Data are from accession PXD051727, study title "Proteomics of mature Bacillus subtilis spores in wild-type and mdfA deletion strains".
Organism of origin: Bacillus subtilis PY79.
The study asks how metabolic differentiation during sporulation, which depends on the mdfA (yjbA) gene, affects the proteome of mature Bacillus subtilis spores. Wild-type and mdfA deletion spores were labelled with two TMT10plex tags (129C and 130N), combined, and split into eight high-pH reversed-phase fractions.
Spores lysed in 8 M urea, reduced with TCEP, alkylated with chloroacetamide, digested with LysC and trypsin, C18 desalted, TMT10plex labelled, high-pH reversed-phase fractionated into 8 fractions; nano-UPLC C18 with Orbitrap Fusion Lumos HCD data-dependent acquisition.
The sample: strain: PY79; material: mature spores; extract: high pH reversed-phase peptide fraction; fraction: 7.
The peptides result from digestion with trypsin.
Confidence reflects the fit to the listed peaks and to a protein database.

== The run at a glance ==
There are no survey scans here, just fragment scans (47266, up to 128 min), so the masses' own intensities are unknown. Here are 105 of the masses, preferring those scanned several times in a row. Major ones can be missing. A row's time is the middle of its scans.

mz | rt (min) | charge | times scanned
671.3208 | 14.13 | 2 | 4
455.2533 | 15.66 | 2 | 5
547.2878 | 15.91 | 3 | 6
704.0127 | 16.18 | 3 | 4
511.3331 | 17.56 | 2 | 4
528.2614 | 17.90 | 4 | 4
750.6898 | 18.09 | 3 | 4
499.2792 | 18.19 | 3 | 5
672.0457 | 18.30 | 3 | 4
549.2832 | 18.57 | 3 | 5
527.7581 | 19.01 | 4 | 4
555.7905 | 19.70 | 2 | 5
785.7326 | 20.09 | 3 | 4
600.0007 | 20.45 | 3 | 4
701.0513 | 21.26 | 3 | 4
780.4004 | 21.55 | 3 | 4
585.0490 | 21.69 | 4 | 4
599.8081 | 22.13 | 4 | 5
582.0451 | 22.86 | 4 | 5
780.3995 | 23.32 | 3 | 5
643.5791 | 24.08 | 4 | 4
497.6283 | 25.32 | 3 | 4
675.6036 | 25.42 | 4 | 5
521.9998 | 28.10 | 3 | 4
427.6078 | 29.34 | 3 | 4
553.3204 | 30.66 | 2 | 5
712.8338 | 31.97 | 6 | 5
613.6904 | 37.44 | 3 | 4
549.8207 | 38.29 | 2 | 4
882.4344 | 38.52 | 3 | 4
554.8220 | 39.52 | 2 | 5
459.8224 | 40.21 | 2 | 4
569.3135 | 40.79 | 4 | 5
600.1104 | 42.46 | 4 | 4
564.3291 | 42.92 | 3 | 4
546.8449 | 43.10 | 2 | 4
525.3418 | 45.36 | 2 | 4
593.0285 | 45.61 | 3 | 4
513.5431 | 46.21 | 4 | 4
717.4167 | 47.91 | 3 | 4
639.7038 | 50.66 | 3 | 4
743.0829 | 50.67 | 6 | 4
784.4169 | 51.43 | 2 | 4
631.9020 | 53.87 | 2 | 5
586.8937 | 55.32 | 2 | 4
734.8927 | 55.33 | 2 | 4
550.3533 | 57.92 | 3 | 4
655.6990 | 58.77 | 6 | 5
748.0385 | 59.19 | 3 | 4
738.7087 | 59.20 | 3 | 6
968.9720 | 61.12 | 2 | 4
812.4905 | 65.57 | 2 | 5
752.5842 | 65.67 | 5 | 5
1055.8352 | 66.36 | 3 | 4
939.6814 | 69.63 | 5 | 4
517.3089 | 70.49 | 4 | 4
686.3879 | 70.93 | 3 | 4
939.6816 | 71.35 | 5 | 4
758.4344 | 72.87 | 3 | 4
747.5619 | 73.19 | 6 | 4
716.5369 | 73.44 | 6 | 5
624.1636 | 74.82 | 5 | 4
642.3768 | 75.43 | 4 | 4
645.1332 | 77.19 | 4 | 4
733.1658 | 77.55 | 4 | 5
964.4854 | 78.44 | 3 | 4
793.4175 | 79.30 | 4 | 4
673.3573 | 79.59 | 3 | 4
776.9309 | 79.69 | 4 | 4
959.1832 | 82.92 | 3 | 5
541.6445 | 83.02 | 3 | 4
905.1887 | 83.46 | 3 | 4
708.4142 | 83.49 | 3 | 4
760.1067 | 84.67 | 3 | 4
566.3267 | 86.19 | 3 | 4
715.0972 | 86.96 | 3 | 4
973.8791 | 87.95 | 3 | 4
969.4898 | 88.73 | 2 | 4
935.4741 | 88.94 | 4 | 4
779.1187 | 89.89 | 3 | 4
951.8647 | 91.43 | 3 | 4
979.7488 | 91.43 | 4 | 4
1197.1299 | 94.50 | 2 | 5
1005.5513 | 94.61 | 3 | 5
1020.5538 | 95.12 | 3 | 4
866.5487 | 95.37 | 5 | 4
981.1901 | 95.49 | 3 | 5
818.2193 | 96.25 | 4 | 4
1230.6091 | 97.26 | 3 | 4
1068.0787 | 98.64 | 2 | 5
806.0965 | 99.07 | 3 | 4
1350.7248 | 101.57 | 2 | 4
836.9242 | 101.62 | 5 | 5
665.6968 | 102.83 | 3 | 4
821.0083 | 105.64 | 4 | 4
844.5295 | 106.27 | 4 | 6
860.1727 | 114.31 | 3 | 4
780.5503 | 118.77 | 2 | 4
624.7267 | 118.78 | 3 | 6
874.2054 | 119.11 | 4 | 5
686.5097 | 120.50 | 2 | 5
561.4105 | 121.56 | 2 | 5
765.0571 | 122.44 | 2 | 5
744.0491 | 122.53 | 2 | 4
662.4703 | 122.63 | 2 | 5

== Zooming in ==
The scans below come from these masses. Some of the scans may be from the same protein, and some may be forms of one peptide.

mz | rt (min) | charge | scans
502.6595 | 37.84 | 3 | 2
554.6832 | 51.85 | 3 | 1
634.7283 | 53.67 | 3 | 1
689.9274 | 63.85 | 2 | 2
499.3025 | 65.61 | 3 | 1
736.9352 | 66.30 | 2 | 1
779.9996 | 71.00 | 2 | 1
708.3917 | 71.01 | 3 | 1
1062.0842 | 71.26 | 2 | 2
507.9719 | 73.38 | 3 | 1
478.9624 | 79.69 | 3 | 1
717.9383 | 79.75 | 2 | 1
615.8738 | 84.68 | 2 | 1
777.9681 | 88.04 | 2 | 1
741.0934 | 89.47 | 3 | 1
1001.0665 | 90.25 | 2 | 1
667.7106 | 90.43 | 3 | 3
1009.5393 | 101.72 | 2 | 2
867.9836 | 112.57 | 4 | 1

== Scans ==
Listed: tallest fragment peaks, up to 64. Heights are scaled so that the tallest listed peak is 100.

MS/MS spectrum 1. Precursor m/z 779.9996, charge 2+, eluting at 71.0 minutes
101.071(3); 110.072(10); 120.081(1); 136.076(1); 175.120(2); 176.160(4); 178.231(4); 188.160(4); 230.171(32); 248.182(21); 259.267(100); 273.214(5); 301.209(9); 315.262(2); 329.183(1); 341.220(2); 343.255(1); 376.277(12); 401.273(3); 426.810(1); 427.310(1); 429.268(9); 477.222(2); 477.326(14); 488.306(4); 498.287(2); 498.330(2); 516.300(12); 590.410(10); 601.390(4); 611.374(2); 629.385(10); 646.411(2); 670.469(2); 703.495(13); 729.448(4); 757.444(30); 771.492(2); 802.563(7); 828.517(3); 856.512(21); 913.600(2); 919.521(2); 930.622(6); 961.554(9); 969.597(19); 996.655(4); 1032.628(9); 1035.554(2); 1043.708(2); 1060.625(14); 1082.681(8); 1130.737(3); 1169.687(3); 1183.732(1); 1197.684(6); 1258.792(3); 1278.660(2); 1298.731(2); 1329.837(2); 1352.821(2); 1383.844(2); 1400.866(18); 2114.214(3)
Assignment: [TMT6plex]-AQSLQVLITK[TMT6plex]
Match confidence: 99%
From: Uncharacterized membrane protein YobI (yobI, O34784)
Annotated peaks: 230.171 is intact tag | 757.444 is b5 | 856.512 is b6 | 969.597 is b7 | 477.326 is y2 | 703.495 is y4 | 516.300 is b3 | 376.277 is y1 | 590.410 is y3 | 629.385 is b4 | 429.268 is b2 | 301.209 is b1 | 1082.681 is b8 | 802.563 is y5 | 930.622 is y6 | 273.214 is a1 | 729.448 is a5 | 488.306 is a3 | 601.390 is a4 | 1130.737 is y8 | 1258.792 is y9 | 828.517 is a6 | 401.273 is a2 | 101.071 is imm Q | 771.492 is p-NH3 2+ | 1043.708 is y7 | 913.600 is y6-NH3 | 341.220 is int LQV | 498.287 is b3-H2O | 611.374 is b4-H2O | 329.183 is int QSL | 1183.732 is b9

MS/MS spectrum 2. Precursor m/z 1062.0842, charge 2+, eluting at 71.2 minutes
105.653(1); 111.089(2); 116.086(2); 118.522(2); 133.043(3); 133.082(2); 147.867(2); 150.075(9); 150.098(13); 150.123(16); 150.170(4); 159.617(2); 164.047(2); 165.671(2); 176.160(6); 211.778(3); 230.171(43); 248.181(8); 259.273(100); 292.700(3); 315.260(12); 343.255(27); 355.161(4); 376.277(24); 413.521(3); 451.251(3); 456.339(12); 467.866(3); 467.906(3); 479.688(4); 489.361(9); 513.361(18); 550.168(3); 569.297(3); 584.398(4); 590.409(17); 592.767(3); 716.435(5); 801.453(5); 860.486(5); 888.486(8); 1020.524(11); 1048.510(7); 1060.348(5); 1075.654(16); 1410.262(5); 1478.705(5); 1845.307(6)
Assignment: [TMT6plex]-LLGAC[Carbamidomethyl]GSC[Carbamidomethyl]PSSTITLK[TMT6plex]
Match confidence: 99%
From: Putative nitrogen fixation protein YutI (yutI, O32119)
Annotated peaks: 230.171 is intact tag | 343.255 is b1 | 376.277 is y1 | 513.361 is b3 | 590.409 is y3 | 1075.654 is y8 | 315.260 is a1 | 456.339 is b2 | 1020.524 is a8 | 489.361 is y2 | 888.486 is b7 | 1048.510 is b8 | 860.486 is a7 | 801.453 is b6 | 584.398 is b4 | 133.043 is imm C(cam)

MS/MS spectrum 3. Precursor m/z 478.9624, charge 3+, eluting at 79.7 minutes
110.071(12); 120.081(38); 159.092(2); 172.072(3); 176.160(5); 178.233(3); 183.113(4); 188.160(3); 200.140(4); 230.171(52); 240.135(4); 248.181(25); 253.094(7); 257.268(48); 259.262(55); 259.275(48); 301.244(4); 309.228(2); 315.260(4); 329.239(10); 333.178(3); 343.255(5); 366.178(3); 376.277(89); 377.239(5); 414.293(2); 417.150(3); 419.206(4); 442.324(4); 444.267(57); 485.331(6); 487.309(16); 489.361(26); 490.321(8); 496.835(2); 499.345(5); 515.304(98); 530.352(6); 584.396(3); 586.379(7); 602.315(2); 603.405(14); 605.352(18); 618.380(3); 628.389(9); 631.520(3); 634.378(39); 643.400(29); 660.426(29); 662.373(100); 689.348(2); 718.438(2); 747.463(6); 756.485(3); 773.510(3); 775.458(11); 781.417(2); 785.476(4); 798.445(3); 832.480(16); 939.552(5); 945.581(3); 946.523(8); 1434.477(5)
Assignment: [TMT6plex]-VDAFLGNLK[TMT6plex]
Match confidence: 99%
From: Cystathionine gamma-lyase (mccB, O05394)
Annotated peaks: 662.373 is b4 | 515.304 is b3 | 376.277 is y1 | 444.267 is b2 | 230.171 is intact tag | 634.378 is a4 | 120.081 is imm F | 643.400 is y4-NH3 | 660.426 is y4 | 489.361 is y2 | 832.480 is b6 | 487.309 is a3 | 603.405 is y3 | 775.458 is b5 | 329.239 is b1 | 946.523 is b7 | 586.379 is y3-NH3 | 747.463 is a5 | 301.244 is a1 | 172.072 is int GN | 756.485 is y5-NH3 | 773.510 is y5

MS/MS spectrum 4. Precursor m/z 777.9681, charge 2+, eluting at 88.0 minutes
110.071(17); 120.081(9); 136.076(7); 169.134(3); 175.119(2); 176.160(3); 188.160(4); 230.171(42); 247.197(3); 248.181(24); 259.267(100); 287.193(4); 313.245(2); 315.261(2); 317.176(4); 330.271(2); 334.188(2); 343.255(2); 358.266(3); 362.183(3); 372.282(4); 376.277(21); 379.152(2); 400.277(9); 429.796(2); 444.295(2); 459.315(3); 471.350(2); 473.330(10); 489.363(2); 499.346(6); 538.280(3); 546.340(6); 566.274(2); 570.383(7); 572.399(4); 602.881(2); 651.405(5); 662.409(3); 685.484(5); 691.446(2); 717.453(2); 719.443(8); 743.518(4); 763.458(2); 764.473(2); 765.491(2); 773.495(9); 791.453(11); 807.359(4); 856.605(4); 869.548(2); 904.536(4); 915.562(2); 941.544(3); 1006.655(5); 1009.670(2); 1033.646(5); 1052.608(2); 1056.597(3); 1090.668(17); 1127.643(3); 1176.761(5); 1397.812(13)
Assignment: [TMT6plex]-GLVYEIFQK[TMT6plex]
Match confidence: 99%
From: Uncharacterized membrane protein YobI (yobI, O34784)
Annotated peaks: 230.171 is intact tag | 376.277 is y1 | 791.453 is b5 | 400.277 is b2 | 120.081 is imm F | 136.076 is imm Y | 499.346 is b3 | 651.405 is y3 | 904.536 is b6 | 372.282 is a2 | 287.193 is b1 | 662.409 is b4 | 1056.597 is y6 | 358.266 is y1-H2O | 471.350 is a3 | 763.458 is a5

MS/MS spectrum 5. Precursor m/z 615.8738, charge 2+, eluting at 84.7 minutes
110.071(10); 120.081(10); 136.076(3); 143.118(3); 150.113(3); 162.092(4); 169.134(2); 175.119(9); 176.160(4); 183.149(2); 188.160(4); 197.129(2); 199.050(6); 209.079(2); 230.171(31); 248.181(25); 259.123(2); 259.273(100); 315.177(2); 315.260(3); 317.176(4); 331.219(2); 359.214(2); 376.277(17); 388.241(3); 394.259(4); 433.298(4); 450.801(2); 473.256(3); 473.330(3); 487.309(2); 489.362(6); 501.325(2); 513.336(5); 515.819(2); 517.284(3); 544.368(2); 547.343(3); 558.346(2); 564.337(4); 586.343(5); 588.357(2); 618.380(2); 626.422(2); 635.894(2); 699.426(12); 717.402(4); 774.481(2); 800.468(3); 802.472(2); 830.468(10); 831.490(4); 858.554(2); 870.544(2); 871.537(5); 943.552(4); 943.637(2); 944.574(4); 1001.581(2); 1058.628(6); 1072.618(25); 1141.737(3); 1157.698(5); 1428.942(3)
Assignment: [TMT6plex]-ENLLMLIR
Match confidence: 90%
From: Surfactin synthase subunit 2 (srfAB, Q04747)
Annotated peaks: 230.171 is intact tag | 699.426 is b4 | 830.468 is b5 | 175.119 is y1 | 586.343 is b3 | 943.552 is b6 | 473.256 is b2 | 359.214 is b1 | 802.472 is a5 | 331.219 is a1 | 558.346 is a3

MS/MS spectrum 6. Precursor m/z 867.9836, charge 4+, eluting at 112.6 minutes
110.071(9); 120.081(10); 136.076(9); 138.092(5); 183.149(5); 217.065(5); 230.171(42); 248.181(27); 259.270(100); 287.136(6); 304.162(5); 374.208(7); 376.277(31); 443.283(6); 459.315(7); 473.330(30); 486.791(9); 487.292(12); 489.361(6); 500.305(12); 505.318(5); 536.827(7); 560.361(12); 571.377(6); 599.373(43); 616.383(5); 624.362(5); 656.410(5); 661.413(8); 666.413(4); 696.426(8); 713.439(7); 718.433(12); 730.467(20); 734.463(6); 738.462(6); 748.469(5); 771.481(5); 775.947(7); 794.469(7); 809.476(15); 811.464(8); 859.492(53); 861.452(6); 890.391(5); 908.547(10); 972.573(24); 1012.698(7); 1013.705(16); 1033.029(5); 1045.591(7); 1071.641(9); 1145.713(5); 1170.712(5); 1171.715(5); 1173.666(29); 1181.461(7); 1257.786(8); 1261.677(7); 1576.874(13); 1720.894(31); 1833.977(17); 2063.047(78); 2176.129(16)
Assignment: [TMT6plex]-HLLTDVHQPYGTEINDILLSALGLTM[Oxidation]K[TMT6plex] with an M+2 precursor
Match confidence: 90%
From: Surfactin synthase subunit 2 (srfAB, Q04747)
Annotated peaks: 2063.047 is b16 | 230.171 is intact tag | 376.277 is y1 | 1720.894 is b13 | 1173.666 is b8 | 730.467 is y5-CH4SO | 1833.977 is b14 | 2176.129 is b17 | 809.476 is b5 | 560.361 is y3-CH4SO | 908.547 is b6 | 136.076 is imm Y | 110.071 is imm H | 459.315 is y2-CH4SO | 794.469 is y5 | 624.362 is y3

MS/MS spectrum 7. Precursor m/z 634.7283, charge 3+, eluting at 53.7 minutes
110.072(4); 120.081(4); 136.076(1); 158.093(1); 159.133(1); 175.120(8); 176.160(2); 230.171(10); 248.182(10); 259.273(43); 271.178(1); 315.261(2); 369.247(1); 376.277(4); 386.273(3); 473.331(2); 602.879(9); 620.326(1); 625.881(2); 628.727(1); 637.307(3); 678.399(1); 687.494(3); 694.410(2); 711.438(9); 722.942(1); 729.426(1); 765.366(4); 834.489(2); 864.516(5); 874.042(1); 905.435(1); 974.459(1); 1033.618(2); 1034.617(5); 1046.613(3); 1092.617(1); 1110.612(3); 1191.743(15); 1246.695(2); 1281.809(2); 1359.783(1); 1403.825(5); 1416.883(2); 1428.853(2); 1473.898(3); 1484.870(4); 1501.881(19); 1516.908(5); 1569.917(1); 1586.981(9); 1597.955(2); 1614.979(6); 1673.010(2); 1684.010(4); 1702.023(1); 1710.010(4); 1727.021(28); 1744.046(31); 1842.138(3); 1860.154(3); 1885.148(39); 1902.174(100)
Assignment: [TMT6plex]-RIPDK[TMT6plex]GVGYGILR
Match confidence: 99%
From: Surfactin synthase subunit 2 (srfAB, Q04747)
Annotated peaks: 1902.174 is p | 1501.881 is b10 | 1191.743 is y9 | 230.171 is intact tag | 1586.981 is a11 | 711.438 is b4 | 175.120 is y1 | 1614.979 is b11 | 1516.908 is y12 | 1403.825 is y11 | 1484.870 is b10-NH3 | 386.273 is b1 | 1473.898 is a10 | 694.410 is b4-NH3 | 1597.955 is b11-NH3 | 834.489 is y8 | 1281.809 is b8 | 158.093 is y1-NH3 | 271.178 is y2-NH3 | 678.399 is y6 | 628.727 is p-H2O 3+ | 722.942 is b9 2+ | 136.076 is imm Y

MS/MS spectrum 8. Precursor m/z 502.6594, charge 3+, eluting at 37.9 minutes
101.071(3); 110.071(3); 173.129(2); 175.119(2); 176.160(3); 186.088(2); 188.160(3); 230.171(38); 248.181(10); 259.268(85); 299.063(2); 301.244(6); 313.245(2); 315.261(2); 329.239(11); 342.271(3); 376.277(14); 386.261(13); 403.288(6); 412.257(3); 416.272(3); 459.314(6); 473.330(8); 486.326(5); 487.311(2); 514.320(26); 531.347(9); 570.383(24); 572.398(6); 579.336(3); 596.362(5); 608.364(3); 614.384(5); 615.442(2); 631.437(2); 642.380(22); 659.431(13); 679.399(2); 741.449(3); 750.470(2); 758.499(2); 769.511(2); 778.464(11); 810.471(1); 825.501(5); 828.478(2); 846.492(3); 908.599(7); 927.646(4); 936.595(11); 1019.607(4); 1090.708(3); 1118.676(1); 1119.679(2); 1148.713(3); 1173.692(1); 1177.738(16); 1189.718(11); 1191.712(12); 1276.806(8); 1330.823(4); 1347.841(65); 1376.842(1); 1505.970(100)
Assignment: [TMT6plex]-VSYK[TMT6plex]PPK[TMT6plex]
Match confidence: 99%
From: Uncharacterized ABC transporter ATP-binding protein YvrO (yvrO, O34979)
Annotated peaks: 1505.970 is p | 230.171 is intact tag | 570.383 is y3 | 1177.738 is y6 | 376.277 is y1 | 936.595 is b4 | 329.239 is b1 | 473.330 is y2 | 908.599 is a4 | 301.244 is a1 | 927.646 is y4 | 416.272 is b2 | 579.336 is b3 | 1090.708 is y5

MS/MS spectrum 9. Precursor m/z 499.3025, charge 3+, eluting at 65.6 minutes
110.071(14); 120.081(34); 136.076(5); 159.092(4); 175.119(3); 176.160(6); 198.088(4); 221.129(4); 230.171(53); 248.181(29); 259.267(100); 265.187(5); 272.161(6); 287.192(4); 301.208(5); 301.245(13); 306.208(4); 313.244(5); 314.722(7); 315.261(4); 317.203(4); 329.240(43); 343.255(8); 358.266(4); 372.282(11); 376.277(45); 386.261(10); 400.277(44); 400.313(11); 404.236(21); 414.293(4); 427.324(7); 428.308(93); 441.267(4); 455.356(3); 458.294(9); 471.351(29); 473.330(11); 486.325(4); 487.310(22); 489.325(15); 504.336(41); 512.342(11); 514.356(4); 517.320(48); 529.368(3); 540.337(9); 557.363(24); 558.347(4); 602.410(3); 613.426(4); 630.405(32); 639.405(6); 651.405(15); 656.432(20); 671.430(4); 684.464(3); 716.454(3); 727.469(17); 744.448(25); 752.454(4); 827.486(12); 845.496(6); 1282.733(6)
Assignment: [TMT6plex]-SSILNTFQK[TMT6plex]
Match confidence: 99%
From: Uncharacterized membrane protein YobI (yobI, O34784)
Annotated peaks: 230.171 is intact tag | 517.320 is b3 | 376.277 is y1 | 504.336 is y2 | 120.081 is imm F | 630.405 is b4 | 744.448 is b5 | 487.310 is y2-NH3 | 404.236 is b2 | 489.325 is a3 | 651.405 is y3 | 827.486 is b6-H2O | 845.496 is b6 | 358.266 is y1-H2O | 317.203 is b1 | 486.325 is y2-H2O | 752.454 is y4 | 602.410 is a4 | 716.454 is a5

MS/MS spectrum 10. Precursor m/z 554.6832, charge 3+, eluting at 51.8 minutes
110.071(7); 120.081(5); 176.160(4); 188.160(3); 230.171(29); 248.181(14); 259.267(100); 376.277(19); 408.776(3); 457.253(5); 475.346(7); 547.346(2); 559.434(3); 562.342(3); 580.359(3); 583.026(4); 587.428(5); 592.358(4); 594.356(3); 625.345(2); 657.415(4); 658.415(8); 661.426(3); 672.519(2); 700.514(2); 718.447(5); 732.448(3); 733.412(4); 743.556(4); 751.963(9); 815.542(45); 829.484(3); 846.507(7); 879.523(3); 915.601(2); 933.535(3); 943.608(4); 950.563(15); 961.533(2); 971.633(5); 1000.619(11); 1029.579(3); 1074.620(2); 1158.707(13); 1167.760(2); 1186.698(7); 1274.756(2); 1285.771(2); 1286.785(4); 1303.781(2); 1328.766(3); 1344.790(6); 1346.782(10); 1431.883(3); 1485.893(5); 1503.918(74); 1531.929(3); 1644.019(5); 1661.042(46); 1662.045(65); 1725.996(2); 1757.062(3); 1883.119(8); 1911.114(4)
Assignment: [TMT6plex]-K[TMT6plex]LDQGWVK[TMT6plex] with an M+1 precursor
Match confidence: 99%
From: Penicillin-binding protein 3 (pbpC, P42971)
Annotated peaks: 1662.045 is p 13C | 1661.042 is p | 815.542 is b3 | 230.171 is intact tag | 376.277 is y1 | 1158.707 is a6 | 1000.619 is b5 | 846.507 is y5 | 475.346 is y2 | 1186.698 is b6 | 718.447 is y4 | 587.428 is b1 | 943.608 is b4 | 1286.785 is b7 13C | 829.484 is y5-NH3 | 559.434 is a1 | 661.426 is y3 | 672.519 is a2 | 1285.771 is b7 | 915.601 is a4 | 700.514 is b2 | 1074.620 is y7 | 961.533 is y6

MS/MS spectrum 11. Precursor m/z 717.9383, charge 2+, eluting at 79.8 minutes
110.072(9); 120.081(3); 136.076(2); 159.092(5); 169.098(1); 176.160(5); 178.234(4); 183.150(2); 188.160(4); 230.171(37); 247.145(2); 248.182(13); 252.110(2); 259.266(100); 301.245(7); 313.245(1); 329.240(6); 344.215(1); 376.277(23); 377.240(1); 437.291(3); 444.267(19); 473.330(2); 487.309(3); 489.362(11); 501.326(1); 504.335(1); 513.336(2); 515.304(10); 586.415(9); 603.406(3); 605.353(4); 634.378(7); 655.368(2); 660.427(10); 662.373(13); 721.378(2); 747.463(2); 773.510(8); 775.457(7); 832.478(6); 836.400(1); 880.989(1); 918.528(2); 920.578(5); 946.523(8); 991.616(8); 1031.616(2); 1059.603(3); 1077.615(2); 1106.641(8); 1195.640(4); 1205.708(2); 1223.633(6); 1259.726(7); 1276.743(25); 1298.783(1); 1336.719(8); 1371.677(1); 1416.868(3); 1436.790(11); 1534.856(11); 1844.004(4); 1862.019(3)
The same neutral mass as scan 3, at another charge and at about the same time. The peaks in common include scan 3's b5, b6, b7, y1, y2, y3, y4 and y5.
Assignment: [TMT6plex]-VDAFLGNLK[TMT6plex]
Match confidence: 99%
From: Cystathionine gamma-lyase (mccB, O05394)
Annotated peaks: 230.171 is intact tag | 376.277 is y1 | 444.267 is b2 | 662.373 is b4 | 489.362 is y2 | 660.427 is y4 | 515.304 is b3 | 946.523 is b7 | 773.510 is y5 | 991.616 is y7 | 1106.641 is y8 | 775.457 is b5 | 301.245 is a1 | 634.378 is a4 | 329.240 is b1 | 832.478 is b6 | 920.578 is y6 | 1059.603 is b8 | 120.081 is imm F | 603.406 is y3 | 487.309 is a3 | 747.463 is a5 | 918.528 is a7 | 1031.616 is a8

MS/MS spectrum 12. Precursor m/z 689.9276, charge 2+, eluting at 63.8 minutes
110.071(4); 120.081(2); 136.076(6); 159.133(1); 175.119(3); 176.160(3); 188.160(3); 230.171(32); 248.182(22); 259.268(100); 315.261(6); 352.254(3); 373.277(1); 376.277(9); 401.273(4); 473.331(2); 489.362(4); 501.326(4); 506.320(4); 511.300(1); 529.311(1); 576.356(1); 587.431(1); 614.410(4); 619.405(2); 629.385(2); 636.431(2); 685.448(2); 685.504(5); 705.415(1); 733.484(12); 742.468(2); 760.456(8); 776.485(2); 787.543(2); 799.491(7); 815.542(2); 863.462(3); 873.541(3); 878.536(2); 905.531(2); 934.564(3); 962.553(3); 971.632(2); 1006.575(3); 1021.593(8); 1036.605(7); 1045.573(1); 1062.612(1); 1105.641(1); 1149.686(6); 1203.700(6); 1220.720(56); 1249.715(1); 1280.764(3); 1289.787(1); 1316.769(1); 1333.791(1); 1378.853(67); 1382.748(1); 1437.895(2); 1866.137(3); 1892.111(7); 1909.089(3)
Assignment: [Acetyl]-K[TMT6plex]TNQFLK[TMT6plex]
Match confidence: 60%
From: YqaH family protein (P5658_25510, A0AC61YXC5), if the peptide is right
Annotated peaks: 1378.853 is p | 230.171 is intact tag | 376.277 is y1 | 501.326 is b2 | 489.362 is y2 | 962.553 is y6-NH3 | 473.331 is a2 | 619.405 is y3-NH3 | 878.536 is y5 | 120.081 is imm F | 636.431 is y3

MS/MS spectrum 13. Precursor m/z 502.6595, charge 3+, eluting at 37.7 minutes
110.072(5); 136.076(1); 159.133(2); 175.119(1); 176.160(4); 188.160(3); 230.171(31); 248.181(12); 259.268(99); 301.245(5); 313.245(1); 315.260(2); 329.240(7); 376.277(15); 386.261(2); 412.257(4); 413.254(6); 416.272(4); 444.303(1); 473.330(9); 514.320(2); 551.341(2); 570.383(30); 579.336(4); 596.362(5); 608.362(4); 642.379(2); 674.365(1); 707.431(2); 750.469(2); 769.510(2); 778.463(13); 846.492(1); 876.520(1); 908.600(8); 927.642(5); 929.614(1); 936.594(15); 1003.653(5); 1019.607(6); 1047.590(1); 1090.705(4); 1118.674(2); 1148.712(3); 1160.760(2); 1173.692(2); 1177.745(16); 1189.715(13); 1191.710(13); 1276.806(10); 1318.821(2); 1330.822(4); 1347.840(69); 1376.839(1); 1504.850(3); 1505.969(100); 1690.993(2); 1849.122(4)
The same precursor as scan 8 and at about the same time. Recurring here: scan 8's b3, b4, y1, y2, y3, y4, y5 and y6.
Assignment: [TMT6plex]-VSYK[TMT6plex]PPK[TMT6plex]
Match confidence: 99%
From: Uncharacterized ABC transporter ATP-binding protein YvrO (yvrO, O34979)
Annotated peaks: 1505.969 is p | 230.171 is intact tag | 570.383 is y3 | 1177.745 is y6 | 376.277 is y1 | 936.594 is b4 | 473.330 is y2 | 908.600 is a4 | 329.240 is b1 | 301.245 is a1 | 927.642 is y4 | 416.272 is b2 | 608.362 is int SYK[TMT6plex] | 579.336 is b3 | 1090.705 is y5 | 551.341 is a3 | 136.076 is imm Y

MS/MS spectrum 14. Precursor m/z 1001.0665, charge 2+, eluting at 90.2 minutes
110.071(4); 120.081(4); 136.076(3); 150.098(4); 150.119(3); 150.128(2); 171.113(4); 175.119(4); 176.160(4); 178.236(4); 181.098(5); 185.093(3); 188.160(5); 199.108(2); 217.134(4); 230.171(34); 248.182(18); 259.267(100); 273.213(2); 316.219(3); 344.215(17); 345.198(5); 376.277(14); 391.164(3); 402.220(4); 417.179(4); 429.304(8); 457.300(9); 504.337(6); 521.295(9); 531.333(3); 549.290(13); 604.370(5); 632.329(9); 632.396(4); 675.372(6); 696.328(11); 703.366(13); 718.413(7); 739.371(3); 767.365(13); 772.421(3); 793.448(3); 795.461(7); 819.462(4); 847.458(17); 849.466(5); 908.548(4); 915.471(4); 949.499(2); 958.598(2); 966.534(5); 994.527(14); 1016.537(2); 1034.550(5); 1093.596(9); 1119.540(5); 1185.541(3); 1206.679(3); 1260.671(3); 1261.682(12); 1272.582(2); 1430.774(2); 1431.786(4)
Assignment: [TMT6plex]-NIFNEFVIYQQK[TMT6plex]
Match confidence: 99%
From: Uncharacterized membrane protein YobI (yobI, O34784)
Annotated peaks: 230.171 is intact tag | 847.458 is b5 | 344.215 is b1 | 994.527 is b6 | 376.277 is y1 | 457.300 is b2 | 1093.596 is b7 | 429.304 is a2 | 795.461 is y4 | 718.413 is b4 | 504.337 is y2 | 604.370 is b3 | 966.534 is a6 | 120.081 is imm F | 819.462 is a5 | 632.396 is y3 | 908.548 is y5 | 1206.679 is b8 | 391.164 is int FNE | 136.076 is imm Y | 316.219 is a1

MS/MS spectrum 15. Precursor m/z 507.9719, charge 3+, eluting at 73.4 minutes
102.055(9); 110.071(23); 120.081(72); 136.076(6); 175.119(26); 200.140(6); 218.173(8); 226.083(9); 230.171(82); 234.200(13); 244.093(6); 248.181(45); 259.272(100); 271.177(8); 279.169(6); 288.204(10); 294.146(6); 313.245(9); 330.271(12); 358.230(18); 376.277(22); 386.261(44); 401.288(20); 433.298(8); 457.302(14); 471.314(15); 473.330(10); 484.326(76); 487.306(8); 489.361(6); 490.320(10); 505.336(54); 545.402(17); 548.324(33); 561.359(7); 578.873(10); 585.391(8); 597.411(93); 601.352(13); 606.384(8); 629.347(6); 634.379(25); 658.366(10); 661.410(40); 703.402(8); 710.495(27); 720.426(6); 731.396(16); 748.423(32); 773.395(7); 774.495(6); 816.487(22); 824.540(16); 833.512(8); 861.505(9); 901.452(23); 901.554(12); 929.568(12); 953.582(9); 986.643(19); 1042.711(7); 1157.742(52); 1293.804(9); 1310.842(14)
Assignment: FK[TMT6plex]ENLLM[Oxidation]LIR
Match confidence: 99%
From: Surfactin synthase subunit 2 (srfAB, Q04747)
Annotated peaks: 597.411 is y5-CH4SO | 230.171 is intact tag | 484.326 is y4-CH4SO | 120.081 is imm F | 505.336 is b2 | 661.410 is y5 | 548.324 is y4 | 748.423 is b4 | 710.495 is y6-CH4SO | 175.119 is y1 | 634.379 is b3 | 401.288 is y3 | 731.396 is b4-NH3 | 824.540 is y7-CH4SO | 1310.842 is y9-CH4SO | 601.352 is int K[TMT6plex]EN | 288.204 is y2 | 102.055 is imm E | 953.582 is y8-CH4SO | 861.505 is b5 | 606.384 is a3 | 833.512 is a5 | 271.177 is y2-NH3 | 720.426 is a4 | 774.495 is y6

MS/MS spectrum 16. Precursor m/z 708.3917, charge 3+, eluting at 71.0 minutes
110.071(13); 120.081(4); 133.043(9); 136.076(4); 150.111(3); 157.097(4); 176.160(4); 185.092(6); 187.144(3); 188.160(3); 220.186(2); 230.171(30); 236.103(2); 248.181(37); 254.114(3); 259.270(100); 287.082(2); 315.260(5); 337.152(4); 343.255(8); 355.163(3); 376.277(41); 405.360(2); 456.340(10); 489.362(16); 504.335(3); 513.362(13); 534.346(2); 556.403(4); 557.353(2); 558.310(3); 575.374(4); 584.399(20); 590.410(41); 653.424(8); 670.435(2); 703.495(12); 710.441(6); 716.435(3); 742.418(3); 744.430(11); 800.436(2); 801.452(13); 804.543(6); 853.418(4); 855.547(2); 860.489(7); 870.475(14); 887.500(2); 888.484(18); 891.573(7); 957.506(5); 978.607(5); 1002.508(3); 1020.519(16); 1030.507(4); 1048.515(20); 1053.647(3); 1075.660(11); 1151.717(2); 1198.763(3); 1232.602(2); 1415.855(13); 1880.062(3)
The same neutral mass as scan 2, in a different charge state and at about the same time. The peaks in common include scan 2's b4, b6, b7, b8, y1, y2, y3 and y8.
Assignment: [TMT6plex]-LLGAC[Carbamidomethyl]GSC[Carbamidomethyl]PSSTITLK[TMT6plex]
Match confidence: 99%
From: Putative nitrogen fixation protein YutI (yutI, O32119)
Annotated peaks: 376.277 is y1 | 590.410 is y3 | 230.171 is intact tag | 1048.515 is b8 | 584.399 is b4 | 888.484 is b7 | 1020.519 is a8 | 489.362 is y2 | 870.475 is b7-H2O | 801.452 is b6 | 513.362 is b3 | 703.495 is y4 | 1075.660 is y8 | 744.430 is b5 | 456.340 is b2 | 133.043 is imm C(cam) | 343.255 is b1 | 860.489 is a7 | 891.573 is y6 | 804.543 is y5 | 185.092 is int PS | 315.260 is a1 | 978.607 is y7 | 1030.507 is b8-H2O | 157.097 is int PS-CO | 556.403 is a4 | 716.435 is a5 | 1232.602 is b10

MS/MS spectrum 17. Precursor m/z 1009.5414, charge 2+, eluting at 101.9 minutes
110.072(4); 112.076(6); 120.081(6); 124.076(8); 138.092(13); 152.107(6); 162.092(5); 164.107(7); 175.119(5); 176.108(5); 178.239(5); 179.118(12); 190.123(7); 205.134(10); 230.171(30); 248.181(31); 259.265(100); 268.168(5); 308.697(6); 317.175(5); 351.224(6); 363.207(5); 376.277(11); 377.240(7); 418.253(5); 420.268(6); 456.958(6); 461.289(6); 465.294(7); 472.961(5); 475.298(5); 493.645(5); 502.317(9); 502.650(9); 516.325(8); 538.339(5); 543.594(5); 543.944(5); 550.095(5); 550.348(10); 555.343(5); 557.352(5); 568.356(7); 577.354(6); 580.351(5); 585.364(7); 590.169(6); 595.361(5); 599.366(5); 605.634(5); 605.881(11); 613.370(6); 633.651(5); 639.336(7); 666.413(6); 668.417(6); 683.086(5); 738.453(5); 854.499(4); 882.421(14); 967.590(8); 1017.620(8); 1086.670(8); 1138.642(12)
Assignment: unidentified

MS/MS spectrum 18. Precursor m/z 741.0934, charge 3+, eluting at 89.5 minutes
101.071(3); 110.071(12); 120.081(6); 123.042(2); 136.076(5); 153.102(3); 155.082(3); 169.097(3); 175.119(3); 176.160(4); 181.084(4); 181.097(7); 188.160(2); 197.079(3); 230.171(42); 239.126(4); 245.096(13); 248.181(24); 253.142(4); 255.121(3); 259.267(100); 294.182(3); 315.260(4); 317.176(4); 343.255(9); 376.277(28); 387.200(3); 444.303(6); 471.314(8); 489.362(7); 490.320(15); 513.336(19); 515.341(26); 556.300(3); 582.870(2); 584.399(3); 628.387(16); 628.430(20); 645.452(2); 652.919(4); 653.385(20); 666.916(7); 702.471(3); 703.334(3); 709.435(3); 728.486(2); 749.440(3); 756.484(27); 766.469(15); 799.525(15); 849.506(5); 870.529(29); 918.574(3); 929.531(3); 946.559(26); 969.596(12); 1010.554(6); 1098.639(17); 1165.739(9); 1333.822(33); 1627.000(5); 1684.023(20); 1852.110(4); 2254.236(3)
Assignment: [TMT6plex]-LTALQNVELPM[Oxidation]IYNK[TMT6plex]
Match confidence: 99%
From: Uncharacterized ABC transporter ATP-binding protein YvrO (yvrO, O34979)
Annotated peaks: 230.171 is intact tag | 870.529 is b6 | 376.277 is y1 | 756.484 is b5 | 946.559 is y6-CH4SO | 515.341 is b3 | 628.430 is b4 | 653.385 is y3 | 1098.639 is b8 | 490.320 is y2 | 766.469 is y4 | 969.596 is b7 | 343.255 is b1 | 444.303 is b2 | 1010.554 is y6 | 849.506 is y5-CH4SO | 136.076 is imm Y | 315.260 is a1 | 101.071 is imm Q | 749.440 is y4-NH3 | 728.486 is a5

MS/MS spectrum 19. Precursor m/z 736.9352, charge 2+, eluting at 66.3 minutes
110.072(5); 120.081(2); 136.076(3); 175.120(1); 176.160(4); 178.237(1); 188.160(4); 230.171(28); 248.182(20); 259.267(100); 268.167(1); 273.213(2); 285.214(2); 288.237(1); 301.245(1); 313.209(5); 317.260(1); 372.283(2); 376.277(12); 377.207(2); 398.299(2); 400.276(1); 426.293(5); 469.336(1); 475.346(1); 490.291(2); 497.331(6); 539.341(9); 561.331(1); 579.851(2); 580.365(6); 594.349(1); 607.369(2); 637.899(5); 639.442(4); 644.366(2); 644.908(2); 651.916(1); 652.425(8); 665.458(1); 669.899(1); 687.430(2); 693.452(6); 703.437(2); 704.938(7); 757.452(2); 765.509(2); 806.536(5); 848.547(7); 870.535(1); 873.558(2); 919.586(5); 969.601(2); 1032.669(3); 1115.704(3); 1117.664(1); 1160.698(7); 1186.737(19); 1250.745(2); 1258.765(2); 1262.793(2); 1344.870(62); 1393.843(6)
Assignment: [TMT6plex]-M[Oxidation]LAM[Oxidation]IIYK[TMT6plex]
Match confidence: 90%
From: Uncharacterized membrane protein YobI (yobI, O34784)
Annotated peaks: 230.171 is intact tag | 376.277 is y1 | 539.341 is y2 | 652.425 is y3 | 704.938 is p-CH4SO 2+ | 848.547 is y5-CH4SO | 497.331 is b3-CH4SO | 919.586 is y6-CH4SO | 426.293 is b2-CH4SO | 136.076 is imm Y | 1032.669 is y7-CH4SO | 377.207 is b1 | 765.509 is y4 | 757.452 is b5-CH4SO | 644.366 is b4-CH4SO | 490.291 is b2 | 561.331 is b3 | 870.535 is b6-CH4SO

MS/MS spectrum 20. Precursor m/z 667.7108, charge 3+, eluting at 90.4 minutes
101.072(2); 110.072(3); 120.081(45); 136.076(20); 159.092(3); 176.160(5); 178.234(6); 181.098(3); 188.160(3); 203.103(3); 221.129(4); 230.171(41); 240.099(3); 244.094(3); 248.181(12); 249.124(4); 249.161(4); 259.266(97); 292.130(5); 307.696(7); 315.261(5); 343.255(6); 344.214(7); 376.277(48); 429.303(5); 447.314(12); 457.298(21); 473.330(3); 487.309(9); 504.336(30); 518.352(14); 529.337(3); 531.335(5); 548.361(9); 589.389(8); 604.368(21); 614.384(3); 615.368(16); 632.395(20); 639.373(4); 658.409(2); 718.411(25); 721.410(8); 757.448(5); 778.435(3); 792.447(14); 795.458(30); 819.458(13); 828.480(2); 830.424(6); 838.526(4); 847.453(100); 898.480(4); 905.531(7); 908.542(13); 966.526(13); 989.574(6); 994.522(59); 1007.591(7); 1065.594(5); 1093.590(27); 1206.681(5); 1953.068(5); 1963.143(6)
The same neutral mass as scan 14, in a different charge state and at about the same time. Shared peaks include that scan's b6, b7, b8, y1, y2, y3, y4 and y5.
Assignment: [TMT6plex]-NIFNEFVIYQQK[TMT6plex]
Match confidence: 99%
From: Uncharacterized membrane protein YobI (yobI, O34784)
Annotated peaks: 847.453 is b5 | 994.522 is b6 | 376.277 is y1 | 120.081 is imm F | 230.171 is intact tag | 504.336 is y2 | 795.458 is y4 | 1093.590 is b7 | 718.411 is b4 | 604.368 is b3 | 457.298 is b2 | 136.076 is imm Y | 632.395 is y3 | 615.368 is y3-NH3 | 819.458 is a5 | 966.526 is a6 | 908.542 is y5 | 487.309 is y2-NH3 | 344.214 is b1 | 830.424 is b5-NH3 | 1206.681 is b8 | 1065.594 is a7 | 429.303 is a2 | 292.130 is int YQ | 614.384 is y3-H2O | 244.094 is int NE | 778.435 is y4-NH3 | 101.072 is imm Q

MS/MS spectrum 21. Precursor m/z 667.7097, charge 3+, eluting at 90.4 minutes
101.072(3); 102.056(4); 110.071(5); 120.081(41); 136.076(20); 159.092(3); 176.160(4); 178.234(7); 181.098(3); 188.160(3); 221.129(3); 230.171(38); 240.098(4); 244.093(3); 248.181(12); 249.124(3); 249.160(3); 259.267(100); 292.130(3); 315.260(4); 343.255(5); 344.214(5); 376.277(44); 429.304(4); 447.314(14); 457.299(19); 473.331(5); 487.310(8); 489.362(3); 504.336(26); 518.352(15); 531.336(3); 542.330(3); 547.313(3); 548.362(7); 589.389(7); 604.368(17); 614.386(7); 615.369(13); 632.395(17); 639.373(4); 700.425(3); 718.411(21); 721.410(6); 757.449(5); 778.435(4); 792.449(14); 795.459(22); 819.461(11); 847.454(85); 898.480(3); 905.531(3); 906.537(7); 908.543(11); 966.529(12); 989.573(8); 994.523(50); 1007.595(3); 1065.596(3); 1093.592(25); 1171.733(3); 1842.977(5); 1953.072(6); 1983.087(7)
The same precursor as scan 20 and at about the same time. Shared peaks include scan 20's b5, b6, b7, y1, y2, y3, y4 and y5.
Assignment: [TMT6plex]-NIFNEFVIYQQK[TMT6plex]
Match confidence: 99%
From: Uncharacterized membrane protein YobI (yobI, O34784)
Annotated peaks: 847.454 is b5 | 994.523 is b6 | 376.277 is y1 | 120.081 is imm F | 230.171 is intact tag | 504.336 is y2 | 1093.592 is b7 | 795.459 is y4 | 718.411 is b4 | 136.076 is imm Y | 457.299 is b2 | 632.395 is y3 | 604.368 is b3 | 615.369 is y3-NH3 | 966.529 is a6 | 908.543 is y5 | 819.461 is a5 | 487.310 is y2-NH3 | 614.386 is y3-H2O | 344.214 is b1 | 102.056 is imm E | 429.304 is a2 | 778.435 is y4-NH3 | 1065.596 is a7 | 292.130 is int YQ | 244.093 is int NE | 101.072 is imm Q

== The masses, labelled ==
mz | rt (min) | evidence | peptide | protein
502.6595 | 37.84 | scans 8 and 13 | [TMT6plex]-VSYK[TMT6plex]PPK[TMT6plex] | yvrO
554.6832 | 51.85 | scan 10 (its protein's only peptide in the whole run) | [TMT6plex]-K[TMT6plex]LDQGWVK[TMT6plex] with an M+1 precursor | pbpC (rests on one peptide)
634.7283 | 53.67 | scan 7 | [TMT6plex]-RIPDK[TMT6plex]GVGYGILR | srfAB
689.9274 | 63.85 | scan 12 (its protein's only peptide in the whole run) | [Acetyl]-K[TMT6plex]TNQFLK[TMT6plex] (uncertain) | YqaH family protein (A0AC61YXC5), if the peptide is right (rests on one peptide)
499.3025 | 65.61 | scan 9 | [TMT6plex]-SSILNTFQK[TMT6plex] | yobI
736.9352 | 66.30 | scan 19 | [TMT6plex]-M[Oxidation]LAM[Oxidation]IIYK[TMT6plex] | yobI
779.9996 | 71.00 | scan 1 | [TMT6plex]-AQSLQVLITK[TMT6plex] | yobI
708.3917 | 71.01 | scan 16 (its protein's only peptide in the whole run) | [TMT6plex]-LLGAC[Carbamidomethyl]GSC[Carbamidomethyl]PSSTITLK[TMT6plex] | yutI (rests on one peptide)
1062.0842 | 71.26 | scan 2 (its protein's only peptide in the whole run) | [TMT6plex]-LLGAC[Carbamidomethyl]GSC[Carbamidomethyl]PSSTITLK[TMT6plex] | yutI (rests on one peptide)
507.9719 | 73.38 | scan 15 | FK[TMT6plex]ENLLM[Oxidation]LIR | srfAB
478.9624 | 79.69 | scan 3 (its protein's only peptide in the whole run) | [TMT6plex]-VDAFLGNLK[TMT6plex] | mccB (rests on one peptide)
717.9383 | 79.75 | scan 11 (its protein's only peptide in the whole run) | [TMT6plex]-VDAFLGNLK[TMT6plex] | mccB (rests on one peptide)
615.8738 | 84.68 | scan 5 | [TMT6plex]-ENLLMLIR | srfAB
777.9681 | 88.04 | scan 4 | [TMT6plex]-GLVYEIFQK[TMT6plex] | yobI
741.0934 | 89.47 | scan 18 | [TMT6plex]-LTALQNVELPM[Oxidation]IYNK[TMT6plex] | yvrO
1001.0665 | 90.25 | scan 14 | [TMT6plex]-NIFNEFVIYQQK[TMT6plex] | yobI
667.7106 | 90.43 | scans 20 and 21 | [TMT6plex]-NIFNEFVIYQQK[TMT6plex] | yobI
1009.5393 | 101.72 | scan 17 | unassigned | -
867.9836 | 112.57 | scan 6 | [TMT6plex]-HLLTDVHQPYGTEINDILLSALGLTM[Oxidation]K[TMT6plex] with an M+2 precursor | srfAB

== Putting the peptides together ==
- Scans 1, 4, 9, 14, 19, 20 and 21: 5 peptides of Uncharacterized membrane protein YobI (yobI, O34784). These scans cover residues 72-80, 369-380, 391-398, 413-421 and 564-573 of its 1201 residues.
- Scans 5, 6, 7 and 15: 4 peptides of Surfactin synthase subunit 2 (srfAB, Q04747). These scans cover residues 3351-3377, 3438-3450 and 3537-3546 of its 3583 residues.
- Scans 8, 13 and 18: 2 peptides of Uncharacterized ABC transporter ATP-binding protein YvrO (yvrO, O34979). These scans cover residues 98-112 and 135-141 of its 229 residues.